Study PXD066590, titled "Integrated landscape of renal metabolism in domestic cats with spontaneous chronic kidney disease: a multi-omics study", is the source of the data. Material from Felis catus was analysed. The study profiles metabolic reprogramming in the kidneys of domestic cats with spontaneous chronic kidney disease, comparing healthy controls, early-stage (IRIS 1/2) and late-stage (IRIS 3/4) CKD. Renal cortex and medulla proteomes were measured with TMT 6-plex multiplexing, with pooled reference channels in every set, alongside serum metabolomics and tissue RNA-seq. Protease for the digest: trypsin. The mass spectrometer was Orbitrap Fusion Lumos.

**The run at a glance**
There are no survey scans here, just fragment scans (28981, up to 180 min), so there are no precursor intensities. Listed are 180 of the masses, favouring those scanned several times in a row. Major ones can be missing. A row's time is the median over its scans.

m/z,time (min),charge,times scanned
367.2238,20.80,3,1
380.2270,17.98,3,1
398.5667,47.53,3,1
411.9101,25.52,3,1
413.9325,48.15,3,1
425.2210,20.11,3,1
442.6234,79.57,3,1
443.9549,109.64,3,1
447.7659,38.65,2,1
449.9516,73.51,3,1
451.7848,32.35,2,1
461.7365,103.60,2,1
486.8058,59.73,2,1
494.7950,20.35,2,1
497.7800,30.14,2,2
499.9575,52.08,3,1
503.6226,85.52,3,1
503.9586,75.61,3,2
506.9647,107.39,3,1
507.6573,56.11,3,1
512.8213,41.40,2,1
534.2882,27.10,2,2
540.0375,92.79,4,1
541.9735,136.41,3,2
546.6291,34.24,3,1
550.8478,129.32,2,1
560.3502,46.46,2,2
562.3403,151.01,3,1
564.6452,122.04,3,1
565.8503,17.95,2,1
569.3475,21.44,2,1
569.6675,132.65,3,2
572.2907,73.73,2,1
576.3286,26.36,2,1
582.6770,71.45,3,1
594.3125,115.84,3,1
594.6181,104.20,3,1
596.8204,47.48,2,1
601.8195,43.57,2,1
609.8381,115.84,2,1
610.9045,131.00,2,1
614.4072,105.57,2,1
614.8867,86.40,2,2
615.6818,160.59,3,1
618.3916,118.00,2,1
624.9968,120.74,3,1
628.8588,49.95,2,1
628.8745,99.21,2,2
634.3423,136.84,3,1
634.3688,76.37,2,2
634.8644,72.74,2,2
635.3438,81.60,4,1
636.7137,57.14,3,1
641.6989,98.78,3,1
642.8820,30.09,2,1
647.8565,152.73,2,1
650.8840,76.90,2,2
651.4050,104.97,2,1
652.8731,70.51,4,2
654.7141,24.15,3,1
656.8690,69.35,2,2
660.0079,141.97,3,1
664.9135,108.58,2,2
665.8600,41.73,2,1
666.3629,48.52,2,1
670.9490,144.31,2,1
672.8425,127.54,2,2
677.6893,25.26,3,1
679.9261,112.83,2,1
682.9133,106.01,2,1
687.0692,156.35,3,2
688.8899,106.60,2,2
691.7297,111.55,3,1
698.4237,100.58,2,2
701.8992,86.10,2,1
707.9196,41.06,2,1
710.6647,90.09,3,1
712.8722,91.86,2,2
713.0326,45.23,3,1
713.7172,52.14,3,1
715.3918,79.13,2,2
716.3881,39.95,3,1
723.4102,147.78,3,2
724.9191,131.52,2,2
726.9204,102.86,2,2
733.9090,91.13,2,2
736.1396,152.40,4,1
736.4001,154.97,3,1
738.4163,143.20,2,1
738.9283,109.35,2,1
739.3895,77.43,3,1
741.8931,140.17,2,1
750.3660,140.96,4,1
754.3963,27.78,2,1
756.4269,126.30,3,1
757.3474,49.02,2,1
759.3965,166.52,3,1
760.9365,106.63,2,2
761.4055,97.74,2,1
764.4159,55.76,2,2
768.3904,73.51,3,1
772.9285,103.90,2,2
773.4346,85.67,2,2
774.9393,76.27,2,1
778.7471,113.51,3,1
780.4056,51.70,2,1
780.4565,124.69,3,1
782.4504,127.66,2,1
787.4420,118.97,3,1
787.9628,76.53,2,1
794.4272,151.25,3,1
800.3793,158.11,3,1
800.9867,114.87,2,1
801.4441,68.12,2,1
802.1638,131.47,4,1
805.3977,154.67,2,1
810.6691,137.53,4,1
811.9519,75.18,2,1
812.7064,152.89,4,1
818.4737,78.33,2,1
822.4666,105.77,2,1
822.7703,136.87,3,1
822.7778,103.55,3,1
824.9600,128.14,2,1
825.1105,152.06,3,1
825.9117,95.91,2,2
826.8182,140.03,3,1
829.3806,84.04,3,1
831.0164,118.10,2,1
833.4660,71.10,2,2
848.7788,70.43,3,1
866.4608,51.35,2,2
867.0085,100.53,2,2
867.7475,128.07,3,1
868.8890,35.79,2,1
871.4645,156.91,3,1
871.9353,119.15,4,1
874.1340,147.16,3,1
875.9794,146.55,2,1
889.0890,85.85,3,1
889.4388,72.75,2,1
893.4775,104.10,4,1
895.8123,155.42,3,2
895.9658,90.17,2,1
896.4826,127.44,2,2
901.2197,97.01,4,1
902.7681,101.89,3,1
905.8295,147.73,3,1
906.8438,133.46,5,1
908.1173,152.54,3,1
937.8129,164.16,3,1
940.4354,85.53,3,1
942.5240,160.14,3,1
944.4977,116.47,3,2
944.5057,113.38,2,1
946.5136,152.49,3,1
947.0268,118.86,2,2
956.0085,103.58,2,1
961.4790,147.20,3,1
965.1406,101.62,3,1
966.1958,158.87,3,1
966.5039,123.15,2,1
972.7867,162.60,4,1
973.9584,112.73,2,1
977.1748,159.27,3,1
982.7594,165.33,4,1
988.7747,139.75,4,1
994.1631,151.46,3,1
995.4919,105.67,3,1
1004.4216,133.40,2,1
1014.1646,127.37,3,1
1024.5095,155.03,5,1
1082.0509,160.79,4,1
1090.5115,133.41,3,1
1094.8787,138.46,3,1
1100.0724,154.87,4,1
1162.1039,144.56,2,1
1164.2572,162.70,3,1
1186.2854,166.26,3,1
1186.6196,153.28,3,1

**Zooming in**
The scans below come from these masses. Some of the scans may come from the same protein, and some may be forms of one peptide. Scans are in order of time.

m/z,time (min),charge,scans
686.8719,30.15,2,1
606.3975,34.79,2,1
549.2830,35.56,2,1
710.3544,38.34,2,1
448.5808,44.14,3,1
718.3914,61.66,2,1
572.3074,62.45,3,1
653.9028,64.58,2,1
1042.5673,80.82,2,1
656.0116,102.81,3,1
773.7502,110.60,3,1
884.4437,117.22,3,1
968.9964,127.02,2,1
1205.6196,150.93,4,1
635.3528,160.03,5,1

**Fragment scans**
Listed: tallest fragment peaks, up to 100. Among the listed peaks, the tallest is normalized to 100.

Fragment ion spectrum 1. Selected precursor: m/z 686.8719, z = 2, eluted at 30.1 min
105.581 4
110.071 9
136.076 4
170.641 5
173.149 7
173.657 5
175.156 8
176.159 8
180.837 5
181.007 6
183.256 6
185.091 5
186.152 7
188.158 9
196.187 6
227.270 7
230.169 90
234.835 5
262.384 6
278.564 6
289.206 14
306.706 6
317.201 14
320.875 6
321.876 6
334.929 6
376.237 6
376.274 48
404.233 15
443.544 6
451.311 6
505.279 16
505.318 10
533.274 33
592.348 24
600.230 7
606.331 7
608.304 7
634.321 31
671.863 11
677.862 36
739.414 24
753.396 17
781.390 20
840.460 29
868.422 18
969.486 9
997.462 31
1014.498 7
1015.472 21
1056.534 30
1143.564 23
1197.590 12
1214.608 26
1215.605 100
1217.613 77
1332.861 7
Putative peptide: [TMT6plex]-SSETFSEK[TMT6plex]
Posterior probability: 99%
Other possibilities: -
Fragment annotation: {"cleaved tag": 230.169, "a1": 289.206, "b1": 317.201, "a2": 376.237, "y1": 376.274, "b2": 404.233, "a3": 505.279, "y2": 505.318, "b3": 533.274, "y3": 592.348, "a4": 606.331, "b4": 634.321, "parent-H2O^2": 677.862, "y4": 739.414, "a5": 753.396, "b5": 781.390, "y5": 840.460, "b6": 868.422, "b7": 997.462, "y7": 1056.534}

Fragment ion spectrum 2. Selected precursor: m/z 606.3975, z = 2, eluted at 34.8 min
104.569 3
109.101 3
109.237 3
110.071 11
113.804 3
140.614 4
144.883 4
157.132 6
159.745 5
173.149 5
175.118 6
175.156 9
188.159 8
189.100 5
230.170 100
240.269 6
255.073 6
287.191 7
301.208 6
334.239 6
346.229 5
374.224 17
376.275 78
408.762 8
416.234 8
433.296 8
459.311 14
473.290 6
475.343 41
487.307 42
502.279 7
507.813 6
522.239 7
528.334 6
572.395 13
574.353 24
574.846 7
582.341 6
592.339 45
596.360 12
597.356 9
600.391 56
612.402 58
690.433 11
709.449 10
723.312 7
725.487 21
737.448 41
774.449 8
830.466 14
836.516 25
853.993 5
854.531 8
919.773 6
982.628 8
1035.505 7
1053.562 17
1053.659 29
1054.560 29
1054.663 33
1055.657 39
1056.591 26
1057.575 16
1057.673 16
Putative peptide: [TMT6plex]-GSLIHVK[TMT6plex]
Posterior probability: 99%
Other possibilities: -
Fragment annotation: {"immonium H": 110.071, "cleaved tag": 230.170, "b1": 287.191, "a2": 346.229, "b2": 374.224, "y1": 376.275, "a3": 459.311, "y2": 475.343, "b3": 487.307, "a4": 572.395, "b4": 600.391, "y3": 612.402, "a5": 709.449, "y4": 725.487, "b5": 737.448, "b6": 836.516}

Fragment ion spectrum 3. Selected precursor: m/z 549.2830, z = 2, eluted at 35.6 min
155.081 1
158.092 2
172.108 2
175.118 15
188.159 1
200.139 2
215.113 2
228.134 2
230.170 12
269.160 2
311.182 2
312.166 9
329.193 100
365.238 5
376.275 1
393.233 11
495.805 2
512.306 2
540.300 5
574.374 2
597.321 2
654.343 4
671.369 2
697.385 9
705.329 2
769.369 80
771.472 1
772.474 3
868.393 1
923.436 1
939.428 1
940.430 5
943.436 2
Putative peptide: [TMT6plex]-YFGGDPGR
Posterior probability: 99%
Other possibilities: -
Fragment annotation: {"int. PG": 155.081, "y1-NH3": 158.092, "y1": 175.118, "y2-NH3": 215.113, "cleaved tag": 230.170, "y3-H2O": 311.182, "y3-NH3": 312.166, "y3": 329.193, "a1": 365.238, "b1": 393.233, "a2": 512.306, "b2": 540.300, "b3": 597.321, "b4": 654.343, "y7": 705.329, "b5": 769.369, "b7": 923.436}

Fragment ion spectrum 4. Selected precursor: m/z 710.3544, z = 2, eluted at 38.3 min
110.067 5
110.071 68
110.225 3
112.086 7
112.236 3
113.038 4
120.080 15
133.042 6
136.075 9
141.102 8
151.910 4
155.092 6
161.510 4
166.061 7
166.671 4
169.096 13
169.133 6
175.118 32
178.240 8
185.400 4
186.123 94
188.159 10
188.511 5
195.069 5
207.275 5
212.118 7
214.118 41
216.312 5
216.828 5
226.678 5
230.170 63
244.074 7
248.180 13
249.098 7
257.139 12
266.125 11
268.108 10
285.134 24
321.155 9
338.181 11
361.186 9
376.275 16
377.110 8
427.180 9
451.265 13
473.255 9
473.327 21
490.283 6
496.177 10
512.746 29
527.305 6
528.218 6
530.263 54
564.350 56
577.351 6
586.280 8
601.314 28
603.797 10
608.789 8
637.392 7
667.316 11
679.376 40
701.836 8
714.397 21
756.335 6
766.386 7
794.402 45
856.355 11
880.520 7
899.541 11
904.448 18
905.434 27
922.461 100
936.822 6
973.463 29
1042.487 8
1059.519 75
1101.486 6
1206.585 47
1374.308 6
Putative peptide: NVFHQDDIIYR
Posterior probability: 99%
Other possibilities: -
Fragment annotation: {"immonium H": 110.071, "immonium R-NH3": 112.086, "immonium F": 120.080, "immonium Y": 136.075, "y1": 175.118, "a2": 186.123, "b2": 214.118, "int. FH-CO": 257.139, "int. HQ": 266.125, "int. FH": 285.134, "y2-NH3": 321.155, "y2": 338.181, "b3": 361.186, "y3": 451.265, "int. HQDD": 496.177, "int. FHQD": 528.218, "y8^2": 530.263, "y4": 564.350, "y9^2": 603.797, "y5": 679.376, "parent-NH3^2": 701.836, "y6": 794.402, "b7": 856.355, "y7-H2O": 904.448, "y7-NH3": 905.434, "y7": 922.461, "y8-NH3": 1042.487, "y8": 1059.519, "y9": 1206.585}

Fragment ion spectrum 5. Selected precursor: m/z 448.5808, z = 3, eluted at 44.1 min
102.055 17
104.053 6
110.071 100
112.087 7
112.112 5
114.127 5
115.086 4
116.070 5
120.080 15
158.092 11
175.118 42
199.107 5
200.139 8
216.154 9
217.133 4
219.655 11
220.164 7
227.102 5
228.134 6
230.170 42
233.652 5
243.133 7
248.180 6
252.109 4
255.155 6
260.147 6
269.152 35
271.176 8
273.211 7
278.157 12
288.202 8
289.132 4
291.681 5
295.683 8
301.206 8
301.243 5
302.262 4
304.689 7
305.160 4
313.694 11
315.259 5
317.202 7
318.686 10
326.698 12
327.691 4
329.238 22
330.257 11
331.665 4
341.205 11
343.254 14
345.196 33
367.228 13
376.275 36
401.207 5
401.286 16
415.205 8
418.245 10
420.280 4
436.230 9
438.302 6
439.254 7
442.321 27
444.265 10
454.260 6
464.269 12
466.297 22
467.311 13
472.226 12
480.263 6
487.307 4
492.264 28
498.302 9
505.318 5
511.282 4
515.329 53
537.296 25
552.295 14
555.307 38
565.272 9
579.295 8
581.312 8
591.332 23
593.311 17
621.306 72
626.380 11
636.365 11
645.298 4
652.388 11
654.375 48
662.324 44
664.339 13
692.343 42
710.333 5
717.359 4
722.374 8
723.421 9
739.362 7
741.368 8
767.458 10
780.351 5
Putative peptide: [TMT6plex]-DFEAHNILR
Posterior probability: 99%
Other possibilities: -
Fragment annotation: {"immonium E": 102.055, "immonium H": 110.071, "immonium R-NH3": 112.087, "immonium F": 120.080, "y1-NH3": 158.092, "y1": 175.118, "cleaved tag": 230.170, "y2-NH3": 271.176, "y2": 288.202, "a1": 317.202, "y5^2": 326.698, "b1": 345.196, "y3": 401.286, "b5^2": 415.205, "int. AHNI": 436.230, "a2": 464.269, "b6^2": 472.226, "b2": 492.264, "y4-NH3": 498.302, "y4": 515.329, "a3": 593.311, "b3": 621.306, "y5": 652.388, "b4": 692.343, "y6": 723.421}

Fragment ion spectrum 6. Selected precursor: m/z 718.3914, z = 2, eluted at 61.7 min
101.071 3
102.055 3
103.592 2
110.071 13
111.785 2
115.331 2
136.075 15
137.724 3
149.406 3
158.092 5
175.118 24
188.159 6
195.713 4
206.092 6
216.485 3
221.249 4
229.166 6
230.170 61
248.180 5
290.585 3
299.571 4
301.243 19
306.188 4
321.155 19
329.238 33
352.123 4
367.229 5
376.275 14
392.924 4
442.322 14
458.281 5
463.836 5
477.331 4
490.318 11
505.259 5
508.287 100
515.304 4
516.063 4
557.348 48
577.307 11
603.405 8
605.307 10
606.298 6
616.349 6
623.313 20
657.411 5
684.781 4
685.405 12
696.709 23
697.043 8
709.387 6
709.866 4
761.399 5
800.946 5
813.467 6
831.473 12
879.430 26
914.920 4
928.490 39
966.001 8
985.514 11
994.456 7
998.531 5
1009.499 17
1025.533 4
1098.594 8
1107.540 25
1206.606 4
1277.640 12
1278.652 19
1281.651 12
Putative peptide: [TMT6plex]-VIDQQN[Deamidated]GLYR
Posterior probability: 99%
Other possibilities: -
Fragment annotation: {"immonium Q": 101.071, "immonium Y": 136.075, "y1-NH3": 158.092, "y1": 175.118, "cleaved tag": 230.170, "a1": 301.243, "y2-NH3": 321.155, "b1": 329.238, "b2": 442.322, "y4": 508.287, "b3": 557.348, "y5": 623.313, "a4": 657.411, "b4": 685.405, "parent-H2O^2": 709.387, "b5": 813.467, "y7": 879.430, "b6": 928.490, "b7": 985.514, "y8": 994.456, "b8": 1098.594, "y9": 1107.540}

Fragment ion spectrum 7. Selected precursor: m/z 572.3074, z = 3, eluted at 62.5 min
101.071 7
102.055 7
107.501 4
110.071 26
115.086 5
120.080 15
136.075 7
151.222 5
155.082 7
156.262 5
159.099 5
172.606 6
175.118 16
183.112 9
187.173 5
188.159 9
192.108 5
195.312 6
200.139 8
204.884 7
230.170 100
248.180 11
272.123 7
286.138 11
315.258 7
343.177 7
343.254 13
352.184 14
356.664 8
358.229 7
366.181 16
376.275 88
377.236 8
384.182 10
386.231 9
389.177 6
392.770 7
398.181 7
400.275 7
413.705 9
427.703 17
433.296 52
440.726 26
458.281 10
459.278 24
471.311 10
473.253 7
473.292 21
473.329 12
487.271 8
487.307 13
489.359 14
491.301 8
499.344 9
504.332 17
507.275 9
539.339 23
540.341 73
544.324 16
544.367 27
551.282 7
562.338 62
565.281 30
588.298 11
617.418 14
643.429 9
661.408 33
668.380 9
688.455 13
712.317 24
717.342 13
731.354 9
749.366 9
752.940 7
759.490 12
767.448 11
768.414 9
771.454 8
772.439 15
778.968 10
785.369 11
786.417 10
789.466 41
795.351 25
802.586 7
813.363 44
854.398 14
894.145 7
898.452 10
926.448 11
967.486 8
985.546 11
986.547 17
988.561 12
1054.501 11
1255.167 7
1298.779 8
Putative peptide: [TMT6plex]-GYDM[Oxidation]TIQVEGK[TMT6plex]
Posterior probability: 99%
Other possibilities: -
Fragment annotation: {"immonium Q": 101.071, "immonium E": 102.055, "immonium Y": 136.075, "cleaved tag": 230.170, "int. VEG": 286.138, "y1": 376.275, "y5-H2O^2": 386.231, "y2": 433.296, "y3-H2O": 544.324, "y3": 562.338, "b3": 565.281, "y4": 661.408, "b4": 712.317, "b5-CH4SO": 749.366, "y5-H2O": 771.454, "y5-NH3": 772.439, "a5": 785.369, "y5": 789.466, "b5-H2O": 795.351, "b5": 813.363, "a6": 898.452, "b6": 926.448, "b7": 1054.501}

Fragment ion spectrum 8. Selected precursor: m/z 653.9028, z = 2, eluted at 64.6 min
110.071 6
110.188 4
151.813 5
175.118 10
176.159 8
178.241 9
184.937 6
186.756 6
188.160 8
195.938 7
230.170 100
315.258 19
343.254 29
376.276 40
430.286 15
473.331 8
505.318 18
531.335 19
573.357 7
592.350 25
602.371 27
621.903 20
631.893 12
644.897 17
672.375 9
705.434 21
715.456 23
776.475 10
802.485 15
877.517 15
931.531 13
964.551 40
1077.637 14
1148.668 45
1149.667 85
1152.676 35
Putative peptide: [TMT6plex]-LSTALSEK[TMT6plex]
Posterior probability: 99%
Other possibilities: -
Fragment annotation: {"cleaved tag": 230.170, "a1": 315.258, "b1": 343.254, "y1": 376.276, "b2": 430.286, "y2": 505.318, "b3": 531.335, "y3": 592.350, "b4": 602.371, "parent-H2O^2": 644.897, "y4": 705.434, "b5": 715.456, "y5": 776.475, "b6": 802.485, "y6": 877.517, "b7": 931.531, "y7": 964.551}

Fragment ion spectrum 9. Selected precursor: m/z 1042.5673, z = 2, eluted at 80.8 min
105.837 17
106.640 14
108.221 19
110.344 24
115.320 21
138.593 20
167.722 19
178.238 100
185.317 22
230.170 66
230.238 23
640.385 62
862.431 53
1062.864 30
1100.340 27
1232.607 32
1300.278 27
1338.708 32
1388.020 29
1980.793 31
Putative peptide: [TMT6plex]-SISESEAQGNLVYTK[TMT6plex]
Posterior probability: 60%
Other possibilities: -
Fragment annotation: {"cleaved tag": 230.170, "y3": 640.385, "b6": 862.431, "b10": 1232.607}

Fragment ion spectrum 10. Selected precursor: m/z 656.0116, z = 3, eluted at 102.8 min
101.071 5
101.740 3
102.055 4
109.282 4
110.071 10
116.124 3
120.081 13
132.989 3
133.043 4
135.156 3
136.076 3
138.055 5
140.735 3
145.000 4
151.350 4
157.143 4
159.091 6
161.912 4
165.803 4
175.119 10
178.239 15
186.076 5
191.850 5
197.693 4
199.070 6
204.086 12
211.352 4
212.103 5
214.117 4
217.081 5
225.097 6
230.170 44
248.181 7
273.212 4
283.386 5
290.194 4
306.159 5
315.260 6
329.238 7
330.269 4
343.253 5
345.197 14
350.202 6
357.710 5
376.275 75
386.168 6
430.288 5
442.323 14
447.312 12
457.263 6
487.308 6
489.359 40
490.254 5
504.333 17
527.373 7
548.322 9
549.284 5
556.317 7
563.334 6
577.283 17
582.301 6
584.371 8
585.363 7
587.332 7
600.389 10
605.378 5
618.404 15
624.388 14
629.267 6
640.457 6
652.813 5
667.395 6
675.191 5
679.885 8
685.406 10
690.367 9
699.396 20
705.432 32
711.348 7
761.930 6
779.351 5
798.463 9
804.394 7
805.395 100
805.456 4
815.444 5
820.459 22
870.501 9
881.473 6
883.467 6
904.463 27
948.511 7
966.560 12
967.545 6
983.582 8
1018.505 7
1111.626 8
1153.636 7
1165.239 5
Putative peptide: [TMT6plex]-MESLDVNQDSELK[TMT6plex]
Posterior probability: 99%
Other possibilities: -
Fragment annotation: {"immonium Q": 101.071, "immonium E": 102.055, "cleaved tag": 230.170, "y1": 376.275, "y2": 489.359, "b2": 490.254, "a3": 549.284, "b3": 577.283, "y3-H2O": 600.389, "y3": 618.404, "b4": 690.367, "y4": 705.432, "b5": 805.395, "y5": 820.459, "b6": 904.463, "y6": 948.511, "b7": 1018.505}

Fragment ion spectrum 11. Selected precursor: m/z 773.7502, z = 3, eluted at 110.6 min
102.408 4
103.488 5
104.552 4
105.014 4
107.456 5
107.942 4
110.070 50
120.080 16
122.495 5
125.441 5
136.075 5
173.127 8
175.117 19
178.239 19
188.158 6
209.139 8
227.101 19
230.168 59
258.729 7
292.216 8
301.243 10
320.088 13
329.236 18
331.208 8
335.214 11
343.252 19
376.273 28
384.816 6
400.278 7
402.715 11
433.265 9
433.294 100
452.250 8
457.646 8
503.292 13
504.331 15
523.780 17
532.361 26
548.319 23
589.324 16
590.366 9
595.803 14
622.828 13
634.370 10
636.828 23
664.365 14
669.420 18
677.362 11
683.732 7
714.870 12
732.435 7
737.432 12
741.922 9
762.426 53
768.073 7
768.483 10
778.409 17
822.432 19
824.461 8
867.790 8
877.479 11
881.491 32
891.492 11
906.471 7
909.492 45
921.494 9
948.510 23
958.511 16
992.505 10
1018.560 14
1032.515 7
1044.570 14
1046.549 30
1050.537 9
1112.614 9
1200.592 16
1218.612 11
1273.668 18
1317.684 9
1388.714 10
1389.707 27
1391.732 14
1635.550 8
Putative peptide: [TMT6plex]-LYGAQFHPEVGLTEN[Deamidated]GK[TMT6plex]
Posterior probability: 99%
Other possibilities: -
Fragment annotation: {"immonium H": 110.070, "immonium F": 120.080, "immonium Y": 136.075, "int. PE": 227.101, "cleaved tag": 230.168, "b1": 343.252, "y1": 376.273, "y2": 433.294, "b7^2": 523.780, "y3": 548.319, "b4": 634.370, "b9^2": 636.828, "y4": 677.362, "b11^2": 714.870, "b5": 762.426, "parent-NH3^3": 768.073, "y5": 778.409, "y6": 891.492, "b6": 909.492, "y7": 948.510, "a7": 1018.560, "b7": 1046.549, "y10": 1273.668}

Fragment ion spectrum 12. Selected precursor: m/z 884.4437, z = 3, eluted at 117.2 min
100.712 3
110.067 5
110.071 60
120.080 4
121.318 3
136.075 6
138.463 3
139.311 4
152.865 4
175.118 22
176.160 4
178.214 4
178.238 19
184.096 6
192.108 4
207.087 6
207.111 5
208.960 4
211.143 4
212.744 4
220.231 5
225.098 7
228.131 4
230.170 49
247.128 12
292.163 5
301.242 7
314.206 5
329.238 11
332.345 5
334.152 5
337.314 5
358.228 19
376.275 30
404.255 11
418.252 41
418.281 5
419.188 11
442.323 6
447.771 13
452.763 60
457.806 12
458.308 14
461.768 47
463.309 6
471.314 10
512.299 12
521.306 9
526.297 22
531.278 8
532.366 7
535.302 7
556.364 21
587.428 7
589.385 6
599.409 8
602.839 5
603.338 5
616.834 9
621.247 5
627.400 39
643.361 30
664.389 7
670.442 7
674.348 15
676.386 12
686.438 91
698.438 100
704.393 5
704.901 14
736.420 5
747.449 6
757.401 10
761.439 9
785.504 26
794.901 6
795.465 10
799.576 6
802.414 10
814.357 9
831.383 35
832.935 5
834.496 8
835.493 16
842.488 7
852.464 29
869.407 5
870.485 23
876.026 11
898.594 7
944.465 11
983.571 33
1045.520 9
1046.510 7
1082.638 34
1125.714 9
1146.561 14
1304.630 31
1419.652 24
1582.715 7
Putative peptide: [TMT6plex]-VINAAHSFYN[Deamidated]GTTTLPISDEDR
Posterior probability: 99%
Other possibilities: -
Fragment annotation: {"immonium H": 110.071, "immonium F": 120.080, "immonium Y": 136.075, "y1": 175.118, "int. HS-H2O": 207.087, "int. LP": 211.143, "int. HS": 225.098, "cleaved tag": 230.170, "a1": 301.242, "b1": 329.238, "b6^2": 418.252, "y3": 419.188, "b2": 442.323, "b7-H2O^2": 452.763, "b7^2": 461.768, "b8-H2O^2": 526.297, "b8^2": 535.302, "b3": 556.364, "a4": 599.409, "b9^2": 616.834, "y5": 621.247, "b4": 627.400, "a5": 670.442, "b10^2": 674.348, "b5": 698.438, "b13-H2O^2": 794.901, "y7-NH3": 814.357, "y7": 831.383, "b6": 835.493, "y8": 944.465, "y9": 1045.520, "y10": 1146.561, "y12": 1304.630, "y13": 1419.652, "y14": 1582.715}

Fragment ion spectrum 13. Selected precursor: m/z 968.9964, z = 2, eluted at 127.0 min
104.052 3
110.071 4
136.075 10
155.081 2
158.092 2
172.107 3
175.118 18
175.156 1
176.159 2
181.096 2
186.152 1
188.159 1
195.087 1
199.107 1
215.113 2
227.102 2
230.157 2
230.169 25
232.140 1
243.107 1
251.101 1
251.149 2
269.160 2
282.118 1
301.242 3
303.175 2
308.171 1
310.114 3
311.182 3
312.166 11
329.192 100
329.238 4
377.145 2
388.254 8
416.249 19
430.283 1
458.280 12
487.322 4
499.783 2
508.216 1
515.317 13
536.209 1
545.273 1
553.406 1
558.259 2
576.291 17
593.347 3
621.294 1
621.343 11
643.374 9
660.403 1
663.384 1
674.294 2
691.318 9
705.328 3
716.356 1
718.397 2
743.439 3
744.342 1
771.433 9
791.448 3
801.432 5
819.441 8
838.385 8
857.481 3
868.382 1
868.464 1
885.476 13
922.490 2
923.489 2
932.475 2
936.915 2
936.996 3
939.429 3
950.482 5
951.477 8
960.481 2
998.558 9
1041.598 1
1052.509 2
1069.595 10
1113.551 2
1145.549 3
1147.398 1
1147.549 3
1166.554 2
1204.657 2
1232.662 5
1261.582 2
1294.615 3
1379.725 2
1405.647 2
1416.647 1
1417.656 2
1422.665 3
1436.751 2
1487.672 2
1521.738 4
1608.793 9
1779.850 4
Relative to scan 3, the neutral mass is about 839.43 Da heavier. Recurring here: scan 3's y1, y3 and y7. Shifted by that mass: scan 3's b1 to 1232.662 (b8 here), b2 to 1379.725 (b9 here), b3 to 1436.751 (b10 here), b5 to 1608.793 (b12 here).
Putative peptide: [TMT6plex]-WVQQNIAYFGGDPGR
Posterior probability: 99%
Other possibilities: -
Fragment annotation: {"immonium Y": 136.075, "int. PG": 155.081, "y1-NH3": 158.092, "y1": 175.118, "y2-NH3": 215.113, "cleaved tag": 230.169, "y2": 232.140, "int. QN": 243.107, "y3-H2O": 311.182, "y3-NH3": 312.166, "y3": 329.192, "int. FGGD": 377.145, "a1": 388.254, "b1": 416.249, "a2": 487.322, "b2": 515.317, "y6": 558.259, "b3": 643.374, "y7": 705.328, "a4": 743.439, "b4": 771.433, "a5": 857.481, "b5": 885.476, "y9": 939.429, "parent-NH3^2": 960.481, "b6": 998.558, "a7": 1041.598, "y10": 1052.509, "b7": 1069.595, "y11": 1166.554, "a8": 1204.657, "b8": 1232.662, "y12": 1294.615, "b9": 1379.725, "y13-NH3": 1405.647, "y13": 1422.665, "b10": 1436.751, "y14": 1521.738, "b12": 1608.793}

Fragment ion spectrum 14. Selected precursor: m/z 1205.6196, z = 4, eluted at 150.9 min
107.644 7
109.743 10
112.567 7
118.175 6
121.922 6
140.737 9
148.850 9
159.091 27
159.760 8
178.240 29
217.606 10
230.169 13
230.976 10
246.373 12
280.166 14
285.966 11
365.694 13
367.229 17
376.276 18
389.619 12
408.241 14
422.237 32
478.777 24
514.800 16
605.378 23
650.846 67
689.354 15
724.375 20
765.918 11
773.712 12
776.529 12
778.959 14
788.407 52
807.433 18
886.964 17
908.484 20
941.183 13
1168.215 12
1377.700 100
Putative peptide: [TMT6plex]-HPHELLASADFQPVPSIIGVNNDEYGWLIPSGLDTSDTQK[TMT6plex]
Posterior probability: 90%
Other possibilities: -
Fragment annotation: {"immonium W": 159.091, "cleaved tag": 230.169, "b4^2": 365.694, "b1": 367.229, "y1": 376.276, "b5^2": 422.237, "b6^2": 478.777, "y3": 605.378, "b10^2": 650.846, "y11^2": 689.354, "b11^2": 724.375, "b12^2": 788.407, "y5": 807.433, "y14-NH3^2": 886.964, "y6": 908.484, "y11": 1377.700}

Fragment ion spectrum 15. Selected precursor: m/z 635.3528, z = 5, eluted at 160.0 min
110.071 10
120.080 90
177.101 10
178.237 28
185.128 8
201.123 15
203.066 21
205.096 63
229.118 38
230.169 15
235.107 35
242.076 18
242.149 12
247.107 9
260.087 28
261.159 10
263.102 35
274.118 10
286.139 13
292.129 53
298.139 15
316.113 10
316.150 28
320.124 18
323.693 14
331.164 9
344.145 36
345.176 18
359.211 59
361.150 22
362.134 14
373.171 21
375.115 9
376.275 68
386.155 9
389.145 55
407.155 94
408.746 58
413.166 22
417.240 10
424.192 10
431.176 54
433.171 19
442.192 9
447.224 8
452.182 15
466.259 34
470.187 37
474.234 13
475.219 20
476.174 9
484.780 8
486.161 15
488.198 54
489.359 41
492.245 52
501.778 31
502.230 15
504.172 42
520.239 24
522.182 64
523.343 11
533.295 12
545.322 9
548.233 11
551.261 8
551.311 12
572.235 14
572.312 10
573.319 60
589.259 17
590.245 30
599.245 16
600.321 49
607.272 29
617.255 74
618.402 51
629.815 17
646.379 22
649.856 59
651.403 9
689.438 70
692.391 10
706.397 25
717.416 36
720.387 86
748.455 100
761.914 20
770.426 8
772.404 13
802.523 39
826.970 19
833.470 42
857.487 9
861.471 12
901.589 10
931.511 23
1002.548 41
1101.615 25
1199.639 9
Putative peptide: [TMT6plex]-QSGAFLSTSEGLILQLVGDAAHPQFK[TMT6plex]
Posterior probability: 90%
Other possibilities: -
Fragment annotation: {"immonium H": 110.071, "immonium F": 120.080, "cleaved tag": 230.169, "y1": 376.275, "y2": 523.343, "a4": 545.322, "b4": 573.319, "y9^2": 600.321, "y10^2": 649.856, "y3": 651.403, "a5": 692.391, "y11^2": 706.397, "b5": 720.387, "y4": 748.455, "y12-NH3^2": 761.914, "y12^2": 770.426, "y13^2": 826.970, "b6": 833.470, "y9": 1199.639}

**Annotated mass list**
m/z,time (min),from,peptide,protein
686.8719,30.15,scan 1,[TMT6plex]-SSETFSEK[TMT6plex],PZP
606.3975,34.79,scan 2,[TMT6plex]-GSLIHVK[TMT6plex],CES2
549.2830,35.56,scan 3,[TMT6plex]-YFGGDPGR,CES2
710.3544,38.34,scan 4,NVFHQDDIIYR,CYP4A11
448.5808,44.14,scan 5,[TMT6plex]-DFEAHNILR,GMPS
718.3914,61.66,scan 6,[TMT6plex]-VIDQQN[Deamidated]GLYR,RPA1
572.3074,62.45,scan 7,[TMT6plex]-GYDM[Oxidation]TIQVEGK[TMT6plex],PZP
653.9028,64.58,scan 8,[TMT6plex]-LSTALSEK[TMT6plex],LMNA
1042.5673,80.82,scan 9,[TMT6plex]-SISESEAQGNLVYTK[TMT6plex] (uncertain),"PZP, if the peptide is right"
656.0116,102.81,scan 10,[TMT6plex]-MESLDVNQDSELK[TMT6plex],FKBP1B
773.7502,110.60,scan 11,[TMT6plex]-LYGAQFHPEVGLTEN[Deamidated]GK[TMT6plex],GMPS
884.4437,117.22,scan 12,[TMT6plex]-VINAAHSFYN[Deamidated]GTTTLPISDEDR,GMPS
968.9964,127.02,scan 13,[TMT6plex]-WVQQNIAYFGGDPGR,CES2
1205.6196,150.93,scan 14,[TMT6plex]-HPHELLASADFQPVPSIIGVNNDEYGWLIPSGLDTSDTQK[TMT6plex],CES2
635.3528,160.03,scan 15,[TMT6plex]-QSGAFLSTSEGLILQLVGDAAHPQFK[TMT6plex],Isochorismatase domain containing 2 (A0ABI7ZZQ1)

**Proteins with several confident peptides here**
- Scans 1 and 7: 2 peptides of Pregnancy zone protein-like (PZP, A0ABI7YCX2). These scans cover residues 313-323 and 1290-1297 of its 1485 residues. Scan 9 may belong here too.
- Scans 2, 3, 13 and 14: 4 peptides of Carboxylic ester hydrolase (CES2, A0ABI7W7D5). These scans cover residues 62-68, 226-240 and 341-380 of its 611 residues.
- Scans 5, 11 and 12: 3 peptides of GMP synthase (glutamine-hydrolyzing) (GMPS, A0ABI7WN16). These scans cover residues 288-304, 400-421 and 696-704 of its 797 residues.